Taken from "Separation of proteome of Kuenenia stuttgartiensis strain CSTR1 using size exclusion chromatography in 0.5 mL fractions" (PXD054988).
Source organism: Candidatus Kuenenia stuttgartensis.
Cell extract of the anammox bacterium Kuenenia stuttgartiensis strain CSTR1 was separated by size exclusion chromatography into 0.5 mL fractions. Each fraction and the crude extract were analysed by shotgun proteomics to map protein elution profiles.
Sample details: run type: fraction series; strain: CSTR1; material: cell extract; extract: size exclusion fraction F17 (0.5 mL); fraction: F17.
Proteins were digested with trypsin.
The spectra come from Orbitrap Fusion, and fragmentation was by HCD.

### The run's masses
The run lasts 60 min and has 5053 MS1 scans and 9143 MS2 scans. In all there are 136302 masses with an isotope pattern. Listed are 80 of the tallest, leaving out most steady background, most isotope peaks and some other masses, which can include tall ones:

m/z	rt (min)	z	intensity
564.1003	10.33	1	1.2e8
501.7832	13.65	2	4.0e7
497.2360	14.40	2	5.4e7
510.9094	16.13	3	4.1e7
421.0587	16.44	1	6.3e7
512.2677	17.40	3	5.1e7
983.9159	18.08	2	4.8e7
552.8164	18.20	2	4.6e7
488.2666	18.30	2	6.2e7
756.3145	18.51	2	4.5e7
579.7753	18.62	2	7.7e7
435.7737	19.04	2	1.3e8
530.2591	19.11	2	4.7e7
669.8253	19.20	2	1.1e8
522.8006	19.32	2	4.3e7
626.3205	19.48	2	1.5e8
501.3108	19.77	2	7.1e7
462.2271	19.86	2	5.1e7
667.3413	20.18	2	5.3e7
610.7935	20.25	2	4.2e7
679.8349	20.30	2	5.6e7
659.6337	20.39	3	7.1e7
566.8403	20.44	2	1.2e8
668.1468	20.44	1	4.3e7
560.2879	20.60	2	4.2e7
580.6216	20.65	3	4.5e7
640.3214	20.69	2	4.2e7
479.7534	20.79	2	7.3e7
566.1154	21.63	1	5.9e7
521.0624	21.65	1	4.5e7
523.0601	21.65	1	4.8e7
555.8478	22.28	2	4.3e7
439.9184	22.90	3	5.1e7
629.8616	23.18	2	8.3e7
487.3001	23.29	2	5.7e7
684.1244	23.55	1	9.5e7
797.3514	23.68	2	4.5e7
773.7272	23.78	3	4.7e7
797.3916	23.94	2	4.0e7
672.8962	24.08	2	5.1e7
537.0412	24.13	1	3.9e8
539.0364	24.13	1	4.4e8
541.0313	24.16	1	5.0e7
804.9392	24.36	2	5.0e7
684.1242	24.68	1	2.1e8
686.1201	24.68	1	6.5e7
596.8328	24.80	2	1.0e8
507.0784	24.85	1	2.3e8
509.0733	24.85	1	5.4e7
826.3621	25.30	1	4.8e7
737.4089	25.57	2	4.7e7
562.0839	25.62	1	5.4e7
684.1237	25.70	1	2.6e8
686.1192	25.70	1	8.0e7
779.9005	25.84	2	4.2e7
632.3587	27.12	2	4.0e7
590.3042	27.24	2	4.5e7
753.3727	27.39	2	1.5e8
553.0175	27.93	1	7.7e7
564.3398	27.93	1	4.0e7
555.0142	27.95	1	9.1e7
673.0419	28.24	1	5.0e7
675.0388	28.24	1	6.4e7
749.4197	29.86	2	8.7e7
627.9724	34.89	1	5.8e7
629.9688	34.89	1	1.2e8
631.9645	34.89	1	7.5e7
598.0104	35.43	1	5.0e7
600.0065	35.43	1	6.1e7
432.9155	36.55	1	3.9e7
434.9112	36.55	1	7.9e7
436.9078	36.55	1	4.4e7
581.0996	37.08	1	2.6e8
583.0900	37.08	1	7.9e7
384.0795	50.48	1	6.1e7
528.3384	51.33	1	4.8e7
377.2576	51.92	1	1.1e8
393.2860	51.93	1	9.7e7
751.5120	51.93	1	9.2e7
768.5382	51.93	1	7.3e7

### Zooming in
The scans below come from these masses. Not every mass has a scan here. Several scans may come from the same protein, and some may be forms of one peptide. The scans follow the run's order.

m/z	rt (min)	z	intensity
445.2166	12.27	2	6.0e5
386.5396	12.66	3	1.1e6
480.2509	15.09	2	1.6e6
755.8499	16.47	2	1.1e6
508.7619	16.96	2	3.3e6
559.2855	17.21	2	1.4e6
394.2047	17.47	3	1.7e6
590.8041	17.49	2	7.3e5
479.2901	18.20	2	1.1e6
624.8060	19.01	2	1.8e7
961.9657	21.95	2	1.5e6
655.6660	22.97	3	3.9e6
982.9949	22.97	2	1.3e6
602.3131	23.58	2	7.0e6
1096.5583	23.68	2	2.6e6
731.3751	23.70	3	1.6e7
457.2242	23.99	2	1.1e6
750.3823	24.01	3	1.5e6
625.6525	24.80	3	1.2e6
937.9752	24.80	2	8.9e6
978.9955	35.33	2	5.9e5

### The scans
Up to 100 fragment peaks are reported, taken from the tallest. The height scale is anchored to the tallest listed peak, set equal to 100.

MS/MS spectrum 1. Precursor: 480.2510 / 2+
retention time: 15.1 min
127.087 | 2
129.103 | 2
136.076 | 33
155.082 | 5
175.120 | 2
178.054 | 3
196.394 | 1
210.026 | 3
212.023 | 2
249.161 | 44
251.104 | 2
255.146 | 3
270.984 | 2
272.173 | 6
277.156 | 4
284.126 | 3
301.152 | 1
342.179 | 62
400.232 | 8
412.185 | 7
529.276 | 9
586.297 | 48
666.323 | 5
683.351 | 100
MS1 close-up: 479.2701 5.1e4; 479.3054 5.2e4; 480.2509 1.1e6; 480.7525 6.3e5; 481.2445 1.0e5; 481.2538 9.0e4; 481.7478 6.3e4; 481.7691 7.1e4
Interpretation: YIPGEQPR
Confidence in the match: high
Also possible: -
Protein: Histidinol-phosphate aminotransferase (hisC, A0A2C9CC12, Kuenenia stuttgartiensis)
Assigned peaks:
127.087 internal PG-CO
136.076 imm. Y
155.082 internal PG
175.120 y(1)
249.161 a(2)
255.146 y(2)-NH3
272.173 y(2)
277.156 b(2)
284.126 internal PGE
342.179 y(6)++
400.232 y(3)
412.185 internal PGEQ
529.276 y(4)
586.297 y(5)
666.323 y(6)-NH3
683.351 y(6)

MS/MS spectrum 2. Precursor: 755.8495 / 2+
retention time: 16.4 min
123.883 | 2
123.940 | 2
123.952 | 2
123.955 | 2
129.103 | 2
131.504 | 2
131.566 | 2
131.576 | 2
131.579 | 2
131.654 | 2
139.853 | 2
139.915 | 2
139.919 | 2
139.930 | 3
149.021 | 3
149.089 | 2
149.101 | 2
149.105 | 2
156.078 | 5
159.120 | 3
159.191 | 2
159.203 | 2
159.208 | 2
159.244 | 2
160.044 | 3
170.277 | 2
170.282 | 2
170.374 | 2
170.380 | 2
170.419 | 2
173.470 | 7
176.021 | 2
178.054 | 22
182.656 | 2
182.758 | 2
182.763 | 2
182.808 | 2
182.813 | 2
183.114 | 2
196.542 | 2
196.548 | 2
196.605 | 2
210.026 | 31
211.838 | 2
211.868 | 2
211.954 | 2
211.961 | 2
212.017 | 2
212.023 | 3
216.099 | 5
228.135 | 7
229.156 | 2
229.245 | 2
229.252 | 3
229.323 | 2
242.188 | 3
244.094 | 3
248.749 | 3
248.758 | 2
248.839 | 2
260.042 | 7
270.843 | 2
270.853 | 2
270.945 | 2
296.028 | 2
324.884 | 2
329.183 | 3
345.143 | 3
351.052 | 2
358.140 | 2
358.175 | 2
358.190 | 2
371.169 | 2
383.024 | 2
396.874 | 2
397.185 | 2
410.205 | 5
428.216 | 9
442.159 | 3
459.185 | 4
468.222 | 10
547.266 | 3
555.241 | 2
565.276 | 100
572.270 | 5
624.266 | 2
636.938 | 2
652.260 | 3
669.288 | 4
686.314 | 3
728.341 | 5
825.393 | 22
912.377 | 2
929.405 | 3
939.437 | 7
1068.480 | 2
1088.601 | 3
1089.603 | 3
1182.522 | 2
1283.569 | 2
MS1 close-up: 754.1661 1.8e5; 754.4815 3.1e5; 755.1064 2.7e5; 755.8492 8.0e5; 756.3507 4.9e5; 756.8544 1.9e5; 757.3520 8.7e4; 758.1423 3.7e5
Interpretation: LNTNENPYPPSQH
Confidence in the match: high
Also possible: -
Protein: Histidinol-phosphate aminotransferase (hisC, A0A2C9CC12, Kuenenia stuttgartiensis)
Assigned peaks:
156.078 y(1)
216.099 internal NT
228.135 b(2)
244.094 internal NE
329.183 b(3)
345.143 internal TNE
358.140 internal NEN
358.175 internal PYP
371.169 y(3)
410.205 internal PPSQ
459.185 internal NTNE
468.222 y(4)
547.266 y(5)-H2O
555.241 b(5)-NH3
565.276 y(5)
572.270 b(5)
669.288 b(6)-NH3
686.314 b(6)
728.341 y(6)
825.393 y(7)
929.405 b(8)-NH3
939.437 y(8)
1068.480 y(9)
1182.522 y(10)
1283.569 y(11)

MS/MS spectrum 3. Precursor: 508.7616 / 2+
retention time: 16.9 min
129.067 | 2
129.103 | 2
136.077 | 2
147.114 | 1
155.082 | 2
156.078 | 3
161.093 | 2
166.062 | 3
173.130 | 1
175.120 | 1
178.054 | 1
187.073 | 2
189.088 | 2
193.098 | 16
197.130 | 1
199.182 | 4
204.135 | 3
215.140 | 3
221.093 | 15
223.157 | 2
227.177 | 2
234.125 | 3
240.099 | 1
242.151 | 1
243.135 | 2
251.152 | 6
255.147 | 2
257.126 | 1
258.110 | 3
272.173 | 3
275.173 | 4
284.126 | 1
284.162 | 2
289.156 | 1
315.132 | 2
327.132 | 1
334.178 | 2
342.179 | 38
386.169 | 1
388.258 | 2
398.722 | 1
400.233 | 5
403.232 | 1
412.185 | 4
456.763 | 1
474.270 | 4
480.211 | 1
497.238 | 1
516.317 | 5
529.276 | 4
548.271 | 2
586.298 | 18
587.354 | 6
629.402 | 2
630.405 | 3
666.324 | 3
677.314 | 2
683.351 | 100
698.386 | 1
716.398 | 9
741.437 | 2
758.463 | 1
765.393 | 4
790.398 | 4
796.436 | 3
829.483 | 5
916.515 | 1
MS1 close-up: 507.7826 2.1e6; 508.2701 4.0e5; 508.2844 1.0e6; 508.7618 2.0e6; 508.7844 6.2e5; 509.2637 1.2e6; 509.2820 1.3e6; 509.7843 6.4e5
Compared with scan 1, this peptide measures about 57.02 Da heavier. The peaks in common include scan 1's y(1), y(2), y(3), y(4), y(5), y(6) and y(6)++. Moved by the same mass: that scan's b(2) to 334.178 (b(3) here).
Interpretation: GYIPGEQPR
Confidence in the match: high
Also possible: -
Protein: Histidinol-phosphate aminotransferase (hisC, A0A2C9CC12, Kuenenia stuttgartiensis)
Assigned peaks:
136.077 imm. Y
155.082 internal PG
175.120 y(1)
187.073 internal GE
193.098 a(2)
221.093 b(2)
240.099 internal EQ-H2O
255.147 y(2)-NH3
258.110 internal EQ
272.173 y(2)
284.126 internal PGE
315.132 internal GEQ
334.178 b(3)
342.179 y(6)++
398.722 y(7)++
400.233 y(3)
412.185 internal PGEQ
529.276 y(4)
586.298 y(5)
666.324 y(6)-NH3
683.351 y(6)
796.436 y(7)

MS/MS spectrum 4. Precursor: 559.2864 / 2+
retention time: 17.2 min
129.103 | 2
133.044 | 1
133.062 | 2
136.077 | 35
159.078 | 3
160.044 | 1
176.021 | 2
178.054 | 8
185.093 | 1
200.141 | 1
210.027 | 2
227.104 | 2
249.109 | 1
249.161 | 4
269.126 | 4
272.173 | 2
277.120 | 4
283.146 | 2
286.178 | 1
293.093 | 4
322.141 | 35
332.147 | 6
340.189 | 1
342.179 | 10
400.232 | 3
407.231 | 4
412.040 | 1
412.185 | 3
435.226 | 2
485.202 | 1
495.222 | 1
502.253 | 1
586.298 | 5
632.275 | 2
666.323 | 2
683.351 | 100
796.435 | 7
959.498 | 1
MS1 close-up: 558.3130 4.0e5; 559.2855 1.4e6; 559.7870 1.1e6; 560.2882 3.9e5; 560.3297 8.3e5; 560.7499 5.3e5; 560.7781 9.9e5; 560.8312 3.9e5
Against scan 3, the neutral mass is about 101.05 Da heavier. Recurring here: that scan's y(2), y(3), y(5), y(6), y(6)++ and y(7). Moved by the same mass: that scan's b(2) to 322.141 (b(3) here), b(3) to 435.226 (b(4) here).
Interpretation: TGYIPGEQPR
Confidence in the match: high
Also possible: -
Protein: Histidinol-phosphate aminotransferase (hisC, A0A2C9CC12, Kuenenia stuttgartiensis)
Assigned peaks:
136.077 imm. Y
159.078 b(2)
272.173 y(2)
322.141 b(3)
342.179 y(6)++
400.232 y(3)
407.231 a(4)
412.185 internal PGEQ
435.226 b(4)
586.298 y(5)
666.323 y(6)-NH3
683.351 y(6)
796.435 y(7)
959.498 y(8)

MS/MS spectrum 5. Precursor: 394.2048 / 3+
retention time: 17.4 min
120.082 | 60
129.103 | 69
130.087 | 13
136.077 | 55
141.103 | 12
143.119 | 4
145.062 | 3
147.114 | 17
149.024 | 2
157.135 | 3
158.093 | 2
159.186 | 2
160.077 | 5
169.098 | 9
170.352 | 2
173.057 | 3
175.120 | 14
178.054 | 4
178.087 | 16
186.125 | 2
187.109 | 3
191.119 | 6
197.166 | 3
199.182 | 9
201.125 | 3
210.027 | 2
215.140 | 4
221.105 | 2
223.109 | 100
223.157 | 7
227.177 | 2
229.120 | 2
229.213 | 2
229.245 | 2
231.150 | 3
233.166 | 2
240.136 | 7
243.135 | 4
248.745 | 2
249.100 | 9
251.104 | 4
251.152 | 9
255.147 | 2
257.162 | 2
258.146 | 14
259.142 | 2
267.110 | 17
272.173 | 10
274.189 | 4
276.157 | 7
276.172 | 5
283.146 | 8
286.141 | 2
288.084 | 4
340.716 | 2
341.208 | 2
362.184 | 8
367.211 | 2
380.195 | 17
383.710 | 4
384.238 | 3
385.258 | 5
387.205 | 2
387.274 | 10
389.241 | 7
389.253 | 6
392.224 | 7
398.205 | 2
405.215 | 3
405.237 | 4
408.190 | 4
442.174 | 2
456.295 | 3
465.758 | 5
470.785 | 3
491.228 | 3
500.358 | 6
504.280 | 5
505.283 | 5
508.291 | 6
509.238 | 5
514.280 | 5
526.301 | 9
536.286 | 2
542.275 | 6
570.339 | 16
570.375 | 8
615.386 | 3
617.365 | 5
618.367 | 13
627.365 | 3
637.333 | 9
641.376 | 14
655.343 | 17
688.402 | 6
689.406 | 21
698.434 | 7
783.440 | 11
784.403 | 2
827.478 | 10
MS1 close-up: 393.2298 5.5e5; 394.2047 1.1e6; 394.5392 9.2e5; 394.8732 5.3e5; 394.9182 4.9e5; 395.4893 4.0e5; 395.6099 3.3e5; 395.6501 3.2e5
Interpretation: SYFKEHIEK
Confidence in the match: high
Also possible: -
Protein: Histidinol-phosphate aminotransferase (hisC, A0A2C9CC12, Kuenenia stuttgartiensis)
Assigned peaks:
120.082 imm. F
129.103 y(1)-H2O
130.087 y(1)-NH3
136.077 imm. Y
147.114 y(1)
215.140 internal IE-CO
223.109 a(2)
223.157 internal HI-CO
243.135 internal IE
249.100 internal EH-H2O
251.104 b(2)
251.152 internal HI
258.146 y(2)-H2O
267.110 internal EH
276.157 y(2)
276.172 internal FK
362.184 internal EHI-H2O
380.195 internal EHI
383.710 y(6)-NH3++
387.205 internal FKE-H2O
389.241 y(3)
392.224 y(6)++
405.215 internal FKE
465.758 y(7)++
508.291 y(4)-H2O
509.238 b(4)-NH3
526.301 y(4)
542.275 internal FKEH
637.333 y(5)-H2O
655.343 y(5)
783.440 y(6)

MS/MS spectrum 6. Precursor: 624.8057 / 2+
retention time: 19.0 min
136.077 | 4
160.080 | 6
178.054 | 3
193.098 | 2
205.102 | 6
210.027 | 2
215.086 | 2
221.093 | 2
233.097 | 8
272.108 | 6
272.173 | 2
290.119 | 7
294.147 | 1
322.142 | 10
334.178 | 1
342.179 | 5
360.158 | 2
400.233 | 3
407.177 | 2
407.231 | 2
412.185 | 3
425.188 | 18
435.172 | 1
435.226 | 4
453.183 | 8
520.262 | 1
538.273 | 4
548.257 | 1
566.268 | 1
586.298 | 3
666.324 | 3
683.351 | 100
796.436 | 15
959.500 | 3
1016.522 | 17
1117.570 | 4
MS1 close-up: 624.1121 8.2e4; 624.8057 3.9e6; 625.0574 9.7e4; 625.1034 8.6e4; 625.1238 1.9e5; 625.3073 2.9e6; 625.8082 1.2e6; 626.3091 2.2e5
Compared with scan 4, the neutral mass is about 131.04 Da heavier. The peaks in common include scan 4's y(2), y(3), y(5), y(6), y(6)++, y(7) and y(8). Shifted by that mass: scan 4's b(2) to 290.119 (b(3) here), b(3) to 453.183 (b(4) here), b(4) to 566.268 (b(5) here).
Interpretation: MTGYIPGEQPR
Confidence in the match: high
Also possible: -
Protein: Histidinol-phosphate aminotransferase (hisC, A0A2C9CC12, Kuenenia stuttgartiensis)
Assigned peaks:
136.077 imm. Y
193.098 internal GY-CO
205.102 a(2)
215.086 b(2)-H2O
221.093 internal GY
233.097 b(2)
272.108 b(3)-H2O
272.173 y(2)
290.119 b(3)
322.142 internal TGY
334.178 internal GYI
342.179 y(6)++
400.233 y(3)
412.185 internal PGEQ
425.188 a(4)
435.172 b(4)-H2O
435.226 internal TGYI
453.183 b(4)
538.273 a(5)
548.257 b(5)-H2O
566.268 b(5)
586.298 y(5)
666.324 y(6)-NH3
683.351 y(6)
796.436 y(7)
959.500 y(8)
1016.522 y(9)
1117.570 y(10)

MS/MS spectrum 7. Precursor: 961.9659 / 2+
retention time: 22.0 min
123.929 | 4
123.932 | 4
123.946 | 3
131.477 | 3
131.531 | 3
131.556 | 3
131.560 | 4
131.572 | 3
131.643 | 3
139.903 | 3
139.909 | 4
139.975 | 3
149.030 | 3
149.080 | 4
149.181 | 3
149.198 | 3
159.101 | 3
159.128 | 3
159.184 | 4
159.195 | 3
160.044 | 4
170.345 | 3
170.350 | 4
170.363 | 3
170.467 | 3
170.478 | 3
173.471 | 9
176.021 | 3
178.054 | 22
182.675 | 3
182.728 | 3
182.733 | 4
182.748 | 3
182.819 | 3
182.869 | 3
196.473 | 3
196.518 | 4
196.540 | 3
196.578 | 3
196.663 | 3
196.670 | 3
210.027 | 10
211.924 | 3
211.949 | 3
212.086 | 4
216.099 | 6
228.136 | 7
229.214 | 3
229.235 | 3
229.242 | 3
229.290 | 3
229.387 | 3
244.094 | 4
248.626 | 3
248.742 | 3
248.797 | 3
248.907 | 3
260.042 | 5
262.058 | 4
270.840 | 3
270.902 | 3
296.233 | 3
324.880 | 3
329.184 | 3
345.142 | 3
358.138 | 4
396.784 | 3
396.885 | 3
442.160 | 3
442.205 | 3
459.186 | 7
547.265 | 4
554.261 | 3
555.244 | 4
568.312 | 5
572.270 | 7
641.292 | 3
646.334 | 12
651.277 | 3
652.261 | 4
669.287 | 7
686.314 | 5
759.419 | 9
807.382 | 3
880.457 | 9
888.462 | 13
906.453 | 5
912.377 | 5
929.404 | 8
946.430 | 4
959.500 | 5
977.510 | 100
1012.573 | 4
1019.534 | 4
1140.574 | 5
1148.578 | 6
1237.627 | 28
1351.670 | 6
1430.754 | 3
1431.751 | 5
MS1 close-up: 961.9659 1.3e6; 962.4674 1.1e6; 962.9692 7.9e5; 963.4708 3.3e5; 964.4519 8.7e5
Relative to scan 2, this peptide measures about 412.23 Da heavier. The peaks in common include that scan's b(2), b(3), b(5) and b(6). Moved by the same mass: scan 2's y(1) to 568.312 (y(5) here), y(4) to 880.457 (y(8) here), y(5) to 977.510 (y(9) here), y(6) to 1140.574 (y(10) here), y(7) to 1237.627 (y(11) here).
Interpretation: LNTNENPYPPSQHVLEA
Confidence in the match: high
Also possible: -
Protein: Histidinol-phosphate aminotransferase (hisC, A0A2C9CC12, Kuenenia stuttgartiensis)
Assigned peaks:
228.136 b(2)
329.184 b(3)
345.142 internal TNE
358.138 internal NEN
459.186 internal NTNE
547.265 internal PPSQH
554.261 b(5)-H2O
555.244 b(5)-NH3
568.312 y(5)
572.270 b(5)
646.334 internal PPSQHV
669.287 b(6)-NH3
686.314 b(6)
880.457 y(8)
929.404 b(8)-NH3
946.430 b(8)
959.500 y(9)-H2O
977.510 y(9)
1140.574 y(10)
1237.627 y(11)
1351.670 y(12)

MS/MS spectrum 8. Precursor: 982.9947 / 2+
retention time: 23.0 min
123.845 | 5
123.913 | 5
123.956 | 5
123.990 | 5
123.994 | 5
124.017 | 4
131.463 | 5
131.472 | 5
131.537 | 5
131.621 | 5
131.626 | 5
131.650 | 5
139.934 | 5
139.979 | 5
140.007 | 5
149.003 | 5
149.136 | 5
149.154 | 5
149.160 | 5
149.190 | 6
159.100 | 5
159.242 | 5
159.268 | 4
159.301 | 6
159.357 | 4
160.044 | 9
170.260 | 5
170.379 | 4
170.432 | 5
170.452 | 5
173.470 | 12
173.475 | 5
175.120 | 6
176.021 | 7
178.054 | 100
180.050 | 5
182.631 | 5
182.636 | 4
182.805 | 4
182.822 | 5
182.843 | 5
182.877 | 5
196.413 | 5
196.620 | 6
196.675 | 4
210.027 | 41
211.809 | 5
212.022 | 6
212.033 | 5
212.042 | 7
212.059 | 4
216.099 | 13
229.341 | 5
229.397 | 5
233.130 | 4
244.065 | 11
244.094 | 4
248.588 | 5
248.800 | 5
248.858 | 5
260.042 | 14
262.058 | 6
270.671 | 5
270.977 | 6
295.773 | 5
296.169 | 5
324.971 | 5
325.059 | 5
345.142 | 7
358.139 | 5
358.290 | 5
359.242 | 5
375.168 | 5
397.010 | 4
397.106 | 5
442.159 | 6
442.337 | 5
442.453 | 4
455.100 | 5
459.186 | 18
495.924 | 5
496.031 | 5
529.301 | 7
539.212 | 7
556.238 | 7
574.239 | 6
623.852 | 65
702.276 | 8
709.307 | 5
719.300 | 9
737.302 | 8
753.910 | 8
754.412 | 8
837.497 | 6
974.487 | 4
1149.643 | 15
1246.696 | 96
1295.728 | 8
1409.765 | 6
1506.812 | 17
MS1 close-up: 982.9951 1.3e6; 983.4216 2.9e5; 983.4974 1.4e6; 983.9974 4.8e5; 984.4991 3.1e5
Interpretation: TNENPYPPSQHVLEAIR
Confidence in the match: high
Also possible: -
Protein: Histidinol-phosphate aminotransferase (hisC, A0A2C9CC12, Kuenenia stuttgartiensis)
Assigned peaks:
175.120 y(1)
216.099 b(2)
345.142 b(3)
358.139 internal NEN
359.242 y(3)
375.168 internal NPY
442.159 b(4)-NH3
459.186 b(4)
539.212 b(5)-NH3
556.238 b(5)
623.852 y(11)++
702.276 b(6)-NH3
719.300 b(6)
753.910 y(13)++
754.412 y(13)++ isotope
837.497 y(7)
974.487 parent-NH3++
1149.643 y(10)
1246.696 y(11)
1409.765 y(12)
1506.812 y(13)

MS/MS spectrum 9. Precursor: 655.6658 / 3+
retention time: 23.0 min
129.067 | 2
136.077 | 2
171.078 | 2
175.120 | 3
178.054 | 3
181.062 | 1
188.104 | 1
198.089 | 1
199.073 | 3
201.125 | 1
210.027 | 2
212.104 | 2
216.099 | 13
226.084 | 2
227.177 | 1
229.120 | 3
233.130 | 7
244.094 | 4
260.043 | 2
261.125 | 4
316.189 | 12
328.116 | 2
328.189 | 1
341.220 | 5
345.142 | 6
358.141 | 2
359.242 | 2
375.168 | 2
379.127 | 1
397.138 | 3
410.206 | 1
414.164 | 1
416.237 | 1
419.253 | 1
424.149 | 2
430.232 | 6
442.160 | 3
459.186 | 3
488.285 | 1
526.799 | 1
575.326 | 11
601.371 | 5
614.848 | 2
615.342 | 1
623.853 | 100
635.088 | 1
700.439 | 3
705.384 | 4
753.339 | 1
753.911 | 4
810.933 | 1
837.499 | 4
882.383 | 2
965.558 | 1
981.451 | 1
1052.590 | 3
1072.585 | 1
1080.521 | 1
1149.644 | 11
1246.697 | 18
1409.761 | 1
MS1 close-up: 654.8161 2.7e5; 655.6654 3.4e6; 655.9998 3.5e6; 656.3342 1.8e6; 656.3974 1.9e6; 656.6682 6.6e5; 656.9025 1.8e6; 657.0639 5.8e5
Same neutral mass as scan 8, in a different charge state and at about the same time. The peaks in common include scan 8's y(1), y(3), y(7), y(10), y(11), y(11)++, y(12) and y(13)++.
Interpretation: TNENPYPPSQHVLEAIR
Confidence in the match: high
Also possible: -
Protein: Histidinol-phosphate aminotransferase (hisC, A0A2C9CC12, Kuenenia stuttgartiensis)
Assigned peaks:
136.077 imm. Y
175.120 y(1)
188.104 a(2)
198.089 b(2)-H2O
199.073 b(2)-NH3
212.104 internal NP
216.099 b(2)
226.084 internal NE-H2O
233.130 internal PY-CO
244.094 internal NE
261.125 internal PY
328.116 b(3)-NH3
345.142 b(3)
358.141 internal NEN
359.242 y(3)
375.168 internal NPY
410.206 internal PPSQ
419.253 y(7)++
442.160 b(4)-NH3
459.186 b(4)
488.285 y(4)
526.799 y(9)++
575.326 y(10)++
601.371 y(5)
614.848 y(11)-H2O++
615.342 y(11)-NH3++
623.853 y(11)++
700.439 y(6)
705.384 y(12)++
753.911 y(13)++
810.933 y(14)++
837.499 y(7)
965.558 y(8)
1052.590 y(9)
1149.644 y(10)
1246.697 y(11)
1409.761 y(12)

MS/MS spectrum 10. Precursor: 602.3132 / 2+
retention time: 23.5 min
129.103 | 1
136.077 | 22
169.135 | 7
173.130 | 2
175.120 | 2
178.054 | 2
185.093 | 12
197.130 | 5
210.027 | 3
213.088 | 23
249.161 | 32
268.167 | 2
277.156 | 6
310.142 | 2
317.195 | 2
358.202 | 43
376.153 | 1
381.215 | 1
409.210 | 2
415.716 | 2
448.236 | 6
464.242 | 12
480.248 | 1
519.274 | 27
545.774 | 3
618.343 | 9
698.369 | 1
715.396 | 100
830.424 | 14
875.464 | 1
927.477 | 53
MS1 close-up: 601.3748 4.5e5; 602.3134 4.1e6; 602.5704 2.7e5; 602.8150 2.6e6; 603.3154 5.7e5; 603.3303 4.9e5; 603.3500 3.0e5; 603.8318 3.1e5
Interpretation: LYPDPVAMAAR
Confidence in the match: high
Also possible: -
Protein: Histidinol-phosphate aminotransferase (hisC, A0A2C9CC12, Kuenenia stuttgartiensis)
Assigned peaks:
136.077 imm. Y
169.135 internal PV-CO
175.120 y(1)
185.093 internal PD-CO
197.130 internal PV
213.088 internal PD
249.161 a(2)
268.167 internal PVA
277.156 b(2)
310.142 internal PDP
317.195 y(3)
358.202 y(7)++
376.153 internal YPD
409.210 internal PDPV
415.716 y(8)++
448.236 y(4)
464.242 y(9)++
480.248 internal PDPVA
519.274 y(5)
545.774 y(10)++
618.343 y(6)
698.369 y(7)-NH3
715.396 y(7)
830.424 y(8)
927.477 y(9)

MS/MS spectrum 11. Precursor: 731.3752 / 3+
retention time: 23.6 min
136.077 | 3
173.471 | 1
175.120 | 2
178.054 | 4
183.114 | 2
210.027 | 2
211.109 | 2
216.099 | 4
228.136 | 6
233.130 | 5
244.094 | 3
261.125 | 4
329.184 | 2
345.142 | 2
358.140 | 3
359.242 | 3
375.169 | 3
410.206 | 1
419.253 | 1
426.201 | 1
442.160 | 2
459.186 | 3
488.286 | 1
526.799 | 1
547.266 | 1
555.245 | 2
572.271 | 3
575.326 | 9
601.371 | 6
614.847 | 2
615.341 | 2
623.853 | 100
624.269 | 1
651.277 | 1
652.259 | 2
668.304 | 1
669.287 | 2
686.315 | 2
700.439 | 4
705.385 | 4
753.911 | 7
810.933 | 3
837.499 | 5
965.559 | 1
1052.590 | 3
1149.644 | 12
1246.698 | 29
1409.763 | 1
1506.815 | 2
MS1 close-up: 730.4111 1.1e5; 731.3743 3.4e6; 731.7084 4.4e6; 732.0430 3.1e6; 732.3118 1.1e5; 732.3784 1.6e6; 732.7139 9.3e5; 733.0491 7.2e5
Compared with scan 9, the neutral mass is about 227.13 Da heavier. Recurring here: scan 9's y(10), y(10)++, y(11), y(11)++, y(12), y(12)++, y(13)++ and y(14)++. Moved by the same mass: that scan's b(3) to 572.271 (b(5) here), b(4) to 686.315 (b(6) here).
Interpretation: LNTNENPYPPSQHVLEAIR
Confidence in the match: high
Also possible: -
Protein: Histidinol-phosphate aminotransferase (hisC, A0A2C9CC12, Kuenenia stuttgartiensis)
Assigned peaks:
136.077 imm. Y
175.120 y(1)
211.109 b(2)-NH3
216.099 internal NT
228.136 b(2)
233.130 internal PY-CO
244.094 internal NE
261.125 internal PY
329.184 b(3)
345.142 internal TNE
358.140 internal NEN
359.242 y(3)
375.169 internal NPY
410.206 internal PPSQ
419.253 y(7)++
426.201 b(4)-NH3
459.186 internal NTNE
488.286 y(4)
526.799 y(9)++
547.266 internal PPSQH
555.245 b(5)-NH3
572.271 b(5)
575.326 y(10)++
601.371 y(5)
614.847 y(11)-H2O++
615.341 y(11)-NH3++
623.853 y(11)++
668.304 b(6)-H2O
669.287 b(6)-NH3
686.315 b(6)
700.439 y(6)
705.385 y(12)++
753.911 y(13)++
810.933 y(14)++
837.499 y(7)
965.559 y(8)
1052.590 y(9)
1149.644 y(10)
1246.698 y(11)
1409.763 y(12)
1506.815 y(13)

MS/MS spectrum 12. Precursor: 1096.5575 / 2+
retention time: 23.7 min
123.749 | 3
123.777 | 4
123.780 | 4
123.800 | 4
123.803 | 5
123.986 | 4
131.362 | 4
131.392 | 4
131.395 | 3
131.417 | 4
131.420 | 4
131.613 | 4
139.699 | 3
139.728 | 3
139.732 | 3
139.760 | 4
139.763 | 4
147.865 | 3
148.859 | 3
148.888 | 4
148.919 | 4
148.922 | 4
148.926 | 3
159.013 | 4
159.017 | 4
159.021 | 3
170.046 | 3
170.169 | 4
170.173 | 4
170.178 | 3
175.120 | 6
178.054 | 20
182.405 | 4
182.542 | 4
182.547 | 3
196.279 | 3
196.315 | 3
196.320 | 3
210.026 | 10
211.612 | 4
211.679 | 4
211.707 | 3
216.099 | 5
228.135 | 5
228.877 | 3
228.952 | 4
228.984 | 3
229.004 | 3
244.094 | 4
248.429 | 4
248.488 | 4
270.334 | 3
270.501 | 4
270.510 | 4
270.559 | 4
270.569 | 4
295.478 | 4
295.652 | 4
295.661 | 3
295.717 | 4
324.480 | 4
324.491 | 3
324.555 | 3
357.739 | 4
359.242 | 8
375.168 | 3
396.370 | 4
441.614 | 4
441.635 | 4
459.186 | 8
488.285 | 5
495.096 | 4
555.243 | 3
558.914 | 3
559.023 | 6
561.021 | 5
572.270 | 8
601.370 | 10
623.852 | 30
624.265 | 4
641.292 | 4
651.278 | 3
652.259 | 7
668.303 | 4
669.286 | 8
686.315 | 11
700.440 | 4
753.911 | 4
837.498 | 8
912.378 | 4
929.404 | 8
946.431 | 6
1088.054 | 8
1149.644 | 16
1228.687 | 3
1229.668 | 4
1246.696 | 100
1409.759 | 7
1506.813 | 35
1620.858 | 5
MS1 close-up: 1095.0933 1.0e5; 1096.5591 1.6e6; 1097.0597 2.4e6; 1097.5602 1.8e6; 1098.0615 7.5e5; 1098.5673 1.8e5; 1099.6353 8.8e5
The same neutral mass as scan 11, in a different charge state and at about the same time. Shared peaks include scan 11's y(6), y(7), y(10), y(11), y(11)++, y(12), y(13) and y(13)++.
Interpretation: LNTNENPYPPSQHVLEAIR
Confidence in the match: high
Also possible: -
Protein: Histidinol-phosphate aminotransferase (hisC, A0A2C9CC12, Kuenenia stuttgartiensis)
Assigned peaks:
175.120 y(1)
216.099 internal NT
228.135 b(2)
244.094 internal NE
359.242 y(3)
375.168 internal NPY
459.186 internal NTNE
488.285 y(4)
555.243 b(5)-NH3
572.270 b(5)
601.370 y(5)
623.852 y(11)++
668.303 b(6)-H2O
669.286 b(6)-NH3
686.315 b(6)
700.440 y(6)
753.911 y(13)++
837.498 y(7)
929.404 b(8)-NH3
946.431 b(8)
1088.054 parent-NH3++
1149.644 y(10)
1228.687 y(11)-H2O
1229.668 y(11)-NH3
1246.696 y(11)
1409.759 y(12)
1506.813 y(13)
1620.858 y(14)

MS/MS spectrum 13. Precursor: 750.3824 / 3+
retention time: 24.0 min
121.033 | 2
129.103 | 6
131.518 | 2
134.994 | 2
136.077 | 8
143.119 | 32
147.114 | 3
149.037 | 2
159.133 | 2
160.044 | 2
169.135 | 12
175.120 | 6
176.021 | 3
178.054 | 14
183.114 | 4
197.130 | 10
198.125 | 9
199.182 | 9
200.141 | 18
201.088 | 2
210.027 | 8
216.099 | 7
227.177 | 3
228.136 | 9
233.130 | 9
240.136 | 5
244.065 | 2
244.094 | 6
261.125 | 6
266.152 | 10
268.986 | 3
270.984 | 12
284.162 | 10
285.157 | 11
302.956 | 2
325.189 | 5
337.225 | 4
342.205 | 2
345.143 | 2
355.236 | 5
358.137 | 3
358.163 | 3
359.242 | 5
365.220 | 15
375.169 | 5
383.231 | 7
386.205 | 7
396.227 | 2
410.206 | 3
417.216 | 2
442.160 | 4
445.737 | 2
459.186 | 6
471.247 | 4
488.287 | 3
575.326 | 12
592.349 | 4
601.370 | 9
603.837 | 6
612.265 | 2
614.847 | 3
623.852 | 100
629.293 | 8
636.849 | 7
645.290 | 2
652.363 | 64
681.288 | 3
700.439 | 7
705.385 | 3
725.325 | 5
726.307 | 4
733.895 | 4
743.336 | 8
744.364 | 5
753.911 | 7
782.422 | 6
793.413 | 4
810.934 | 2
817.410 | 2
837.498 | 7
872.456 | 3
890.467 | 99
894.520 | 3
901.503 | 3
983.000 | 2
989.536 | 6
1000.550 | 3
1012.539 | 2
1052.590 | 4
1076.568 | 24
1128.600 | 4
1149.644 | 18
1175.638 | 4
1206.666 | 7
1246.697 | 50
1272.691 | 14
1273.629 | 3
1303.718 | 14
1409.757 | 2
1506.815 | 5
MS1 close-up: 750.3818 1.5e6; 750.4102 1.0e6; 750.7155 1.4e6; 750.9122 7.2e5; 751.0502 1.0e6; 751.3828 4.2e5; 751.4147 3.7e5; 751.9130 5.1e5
Relative to scan 11, this peptide measures about 57.02 Da heavier. Shared peaks include scan 11's y(10)++, y(11), y(11)++, y(12), y(12)++, y(13), y(13)++ and y(14)++. Moved by the same mass: that scan's b(2) to 285.157, b(3) to 386.205, b(5) to 629.293, b(6) to 743.336.
Interpretation: [+57.0215]-LNTNENPYPPSQHVLEAIR
Confidence in the match: medium
Also possible: -
Protein: Histidinol-phosphate aminotransferase (hisC, A0A2C9CC12, Kuenenia stuttgartiensis), if the peptide is right
Assigned peaks:
136.077 imm. Y
143.119 a(1)
175.120 y(1)
285.157 b(2)
342.205 internal VLE
345.143 internal TNE
358.137 internal NEN
359.242 y(3)
375.169 internal NPY
386.205 b(3)
410.206 internal PPSQ
459.186 internal NTNE
488.287 y(4)
575.326 y(10)++
601.370 y(5)
612.265 b(5)-NH3
614.847 y(11)-H2O++
623.852 y(11)++
629.293 b(5)
700.439 y(6)
705.385 y(12)++
725.325 b(6)-H2O
726.307 b(6)-NH3
743.336 b(6)
753.911 y(13)++
810.934 y(14)++
837.498 y(7)
983.000 y(17)++
1052.590 y(9)
1149.644 y(10)
1246.697 y(11)
1409.757 y(12)
1506.815 y(13)

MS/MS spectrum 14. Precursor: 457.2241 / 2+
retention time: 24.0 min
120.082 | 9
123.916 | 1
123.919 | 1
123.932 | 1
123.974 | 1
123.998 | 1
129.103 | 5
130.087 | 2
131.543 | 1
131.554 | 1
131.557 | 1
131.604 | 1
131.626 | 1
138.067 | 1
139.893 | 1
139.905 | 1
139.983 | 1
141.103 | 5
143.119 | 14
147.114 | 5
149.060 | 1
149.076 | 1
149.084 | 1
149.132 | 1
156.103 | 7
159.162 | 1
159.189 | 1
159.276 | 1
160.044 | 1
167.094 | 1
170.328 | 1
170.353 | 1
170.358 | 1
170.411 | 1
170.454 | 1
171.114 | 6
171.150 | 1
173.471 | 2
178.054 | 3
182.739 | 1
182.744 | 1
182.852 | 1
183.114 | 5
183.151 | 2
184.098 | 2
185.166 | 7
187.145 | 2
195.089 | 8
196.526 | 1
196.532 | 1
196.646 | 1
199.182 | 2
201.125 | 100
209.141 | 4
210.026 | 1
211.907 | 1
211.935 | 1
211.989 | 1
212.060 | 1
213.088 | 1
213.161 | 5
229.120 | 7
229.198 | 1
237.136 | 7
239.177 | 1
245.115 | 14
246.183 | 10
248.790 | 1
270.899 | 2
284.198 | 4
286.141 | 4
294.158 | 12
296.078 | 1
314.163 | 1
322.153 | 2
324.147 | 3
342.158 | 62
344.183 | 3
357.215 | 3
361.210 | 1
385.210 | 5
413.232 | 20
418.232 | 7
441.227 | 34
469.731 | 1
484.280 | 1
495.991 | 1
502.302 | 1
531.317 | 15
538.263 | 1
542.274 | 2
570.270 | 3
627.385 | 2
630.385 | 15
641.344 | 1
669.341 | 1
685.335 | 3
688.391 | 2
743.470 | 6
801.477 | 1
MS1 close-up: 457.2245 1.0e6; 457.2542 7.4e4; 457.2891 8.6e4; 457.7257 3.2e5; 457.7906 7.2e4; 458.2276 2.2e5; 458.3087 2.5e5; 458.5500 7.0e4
Interpretation: DIFGHVPE
Confidence in the match: fairly high
Also possible: -
Protein: Phosphoheptose isomerase (gmhA, Q1Q225, Kuenenia stuttgartiensis)
Assigned peaks:
120.082 imm. F
201.125 a(2)
229.120 b(2)
245.115 y(2)
294.158 internal GHV
342.158 internal FGH
344.183 y(3)
441.227 internal FGHV
538.263 y(5)
542.274 a(5)
570.270 b(5)
641.344 a(6)
669.341 b(6)
685.335 y(6)
Another precursor seems to contribute: GLIVIGDVK [z=2] - y(1) 147.114, b(2) 171.114, y(2) 246.183, b(3) 284.198, y(3) 361.210, y(4) 418.232, y(5) 531.317, y(6) 630.385, y(7) 743.470

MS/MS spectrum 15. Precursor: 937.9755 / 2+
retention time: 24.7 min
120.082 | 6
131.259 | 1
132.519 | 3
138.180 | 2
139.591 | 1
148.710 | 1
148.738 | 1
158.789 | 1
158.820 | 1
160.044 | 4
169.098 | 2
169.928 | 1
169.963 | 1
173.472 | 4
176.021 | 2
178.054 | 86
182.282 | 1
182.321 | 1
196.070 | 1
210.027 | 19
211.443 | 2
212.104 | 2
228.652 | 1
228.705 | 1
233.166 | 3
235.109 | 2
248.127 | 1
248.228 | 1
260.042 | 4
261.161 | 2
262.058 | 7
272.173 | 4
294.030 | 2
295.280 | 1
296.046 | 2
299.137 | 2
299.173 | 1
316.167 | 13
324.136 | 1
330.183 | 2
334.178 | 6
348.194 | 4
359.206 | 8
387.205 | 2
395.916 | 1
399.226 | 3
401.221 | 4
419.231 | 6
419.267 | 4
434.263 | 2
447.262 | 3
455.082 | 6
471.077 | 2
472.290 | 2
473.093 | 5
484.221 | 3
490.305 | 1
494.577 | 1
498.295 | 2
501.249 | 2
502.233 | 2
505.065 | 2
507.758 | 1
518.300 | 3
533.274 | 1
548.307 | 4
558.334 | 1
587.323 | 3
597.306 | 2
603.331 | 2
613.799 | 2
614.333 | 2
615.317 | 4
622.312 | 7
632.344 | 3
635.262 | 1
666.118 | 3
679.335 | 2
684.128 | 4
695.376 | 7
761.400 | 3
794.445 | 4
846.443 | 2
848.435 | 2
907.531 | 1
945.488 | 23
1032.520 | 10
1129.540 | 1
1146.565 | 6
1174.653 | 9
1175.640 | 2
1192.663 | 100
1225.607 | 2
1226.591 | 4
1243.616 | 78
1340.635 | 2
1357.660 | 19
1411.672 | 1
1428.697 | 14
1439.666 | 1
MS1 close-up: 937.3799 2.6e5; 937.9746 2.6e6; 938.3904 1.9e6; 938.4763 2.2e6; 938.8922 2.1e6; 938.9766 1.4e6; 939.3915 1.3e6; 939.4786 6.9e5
Interpretation: VSFIANPNSPSGTMISPR
Confidence in the match: high
Also possible: -
Protein: Histidinol-phosphate aminotransferase (hisC, A0A2C9CC12, Kuenenia stuttgartiensis)
Assigned peaks:
120.082 imm. F
169.098 b(2)-H2O
272.173 y(2)
299.137 internal PNS
299.173 internal IAN
316.167 b(3)-H2O
330.183 internal SFI-H2O
334.178 b(3)
348.194 internal SFI
359.206 y(3)
419.231 internal SFIA
419.267 a(4)
447.262 b(4)
472.290 y(4)
490.305 a(5)
507.758 y(10)-H2O++
518.300 b(5)
603.331 y(5)
613.799 y(12)-NH3++
614.333 b(6)-H2O
615.317 b(6)-NH3
622.312 y(12)++
632.344 b(6)
679.335 y(13)++
761.400 y(7)
848.435 y(8)
945.488 y(9)
1032.520 y(10)
1129.540 y(11)-NH3
1146.565 y(11)
1225.607 y(12)-H2O
1226.591 y(12)-NH3
1243.616 y(12)
1340.635 y(13)-NH3
1357.660 y(13)
1411.672 y(14)-NH3
1428.697 y(14)

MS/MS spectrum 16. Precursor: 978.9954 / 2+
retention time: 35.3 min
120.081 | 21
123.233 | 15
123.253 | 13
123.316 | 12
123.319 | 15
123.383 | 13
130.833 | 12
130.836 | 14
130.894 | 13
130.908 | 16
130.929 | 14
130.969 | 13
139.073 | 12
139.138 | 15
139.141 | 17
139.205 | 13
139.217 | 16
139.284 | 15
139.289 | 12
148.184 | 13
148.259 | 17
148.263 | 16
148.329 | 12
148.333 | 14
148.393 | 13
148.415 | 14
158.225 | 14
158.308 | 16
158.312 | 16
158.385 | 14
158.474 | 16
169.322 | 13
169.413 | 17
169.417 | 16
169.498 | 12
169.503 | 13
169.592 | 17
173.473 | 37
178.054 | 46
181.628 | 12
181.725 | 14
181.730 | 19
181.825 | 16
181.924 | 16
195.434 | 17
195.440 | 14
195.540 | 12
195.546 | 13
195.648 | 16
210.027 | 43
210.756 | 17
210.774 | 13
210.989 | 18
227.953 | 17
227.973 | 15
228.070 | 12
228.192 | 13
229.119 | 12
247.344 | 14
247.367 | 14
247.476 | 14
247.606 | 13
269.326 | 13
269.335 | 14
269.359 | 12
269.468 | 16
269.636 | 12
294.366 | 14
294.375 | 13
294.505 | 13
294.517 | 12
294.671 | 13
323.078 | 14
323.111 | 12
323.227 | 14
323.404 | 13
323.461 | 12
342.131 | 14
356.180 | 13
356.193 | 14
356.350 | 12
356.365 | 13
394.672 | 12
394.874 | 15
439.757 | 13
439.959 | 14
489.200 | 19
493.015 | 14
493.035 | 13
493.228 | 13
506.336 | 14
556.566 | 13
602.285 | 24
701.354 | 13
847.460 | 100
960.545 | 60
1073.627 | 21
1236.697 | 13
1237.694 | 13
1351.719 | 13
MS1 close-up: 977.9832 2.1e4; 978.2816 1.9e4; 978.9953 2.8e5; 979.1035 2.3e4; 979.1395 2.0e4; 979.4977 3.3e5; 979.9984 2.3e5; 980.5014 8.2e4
Interpretation: IDFTEDYILPEDFIVK
Confidence in the match: fairly high
Also possible: -
Protein: Histidinol-phosphate aminotransferase (hisC, A0A2C9CC12, Kuenenia stuttgartiensis)
Assigned peaks:
120.081 imm. F
229.119 b(2)
506.336 y(4)
847.460 y(7)
960.545 y(8)
1073.627 y(9)
1236.697 y(10)
1237.694 y(10) isotope
1351.719 y(11)

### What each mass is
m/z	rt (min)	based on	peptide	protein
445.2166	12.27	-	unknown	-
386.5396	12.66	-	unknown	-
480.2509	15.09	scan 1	YIPGEQPR	hisC
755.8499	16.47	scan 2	LNTNENPYPPSQH	hisC
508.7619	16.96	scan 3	GYIPGEQPR	hisC
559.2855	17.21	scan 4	TGYIPGEQPR	hisC
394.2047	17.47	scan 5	SYFKEHIEK	hisC
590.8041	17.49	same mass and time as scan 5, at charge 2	SYFKEHIEK	hisC
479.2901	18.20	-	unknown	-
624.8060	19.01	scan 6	MTGYIPGEQPR	hisC
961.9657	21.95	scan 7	LNTNENPYPPSQHVLEA	hisC
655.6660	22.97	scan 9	TNENPYPPSQHVLEAIR	hisC
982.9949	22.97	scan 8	TNENPYPPSQHVLEAIR	hisC
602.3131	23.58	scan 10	LYPDPVAMAAR	hisC
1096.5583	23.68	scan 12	LNTNENPYPPSQHVLEAIR	hisC
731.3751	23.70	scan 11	LNTNENPYPPSQHVLEAIR	hisC
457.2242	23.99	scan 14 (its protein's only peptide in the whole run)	DIFGHVPE	gmhA (rests on one peptide)
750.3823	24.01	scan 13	[+57.0215]-LNTNENPYPPSQHVLEAIR (uncertain)	hisC, if the peptide is right
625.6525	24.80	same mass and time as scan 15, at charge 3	VSFIANPNSPSGTMISPR	hisC
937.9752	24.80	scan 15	VSFIANPNSPSGTMISPR	hisC
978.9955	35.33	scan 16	IDFTEDYILPEDFIVK	hisC

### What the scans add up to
- Scans 1, 2, 3, 4, 5, 6, 7, 8, 9, 10, 11, 12, 15 and 16: 12 peptides of Histidinol-phosphate aminotransferase (hisC, A0A2C9CC12, Kuenenia stuttgartiensis). These scans cover residues 2-21, 28-46, 55-65, 127-142 and 146-163 of its 355 residues. Scan 13 may belong here too.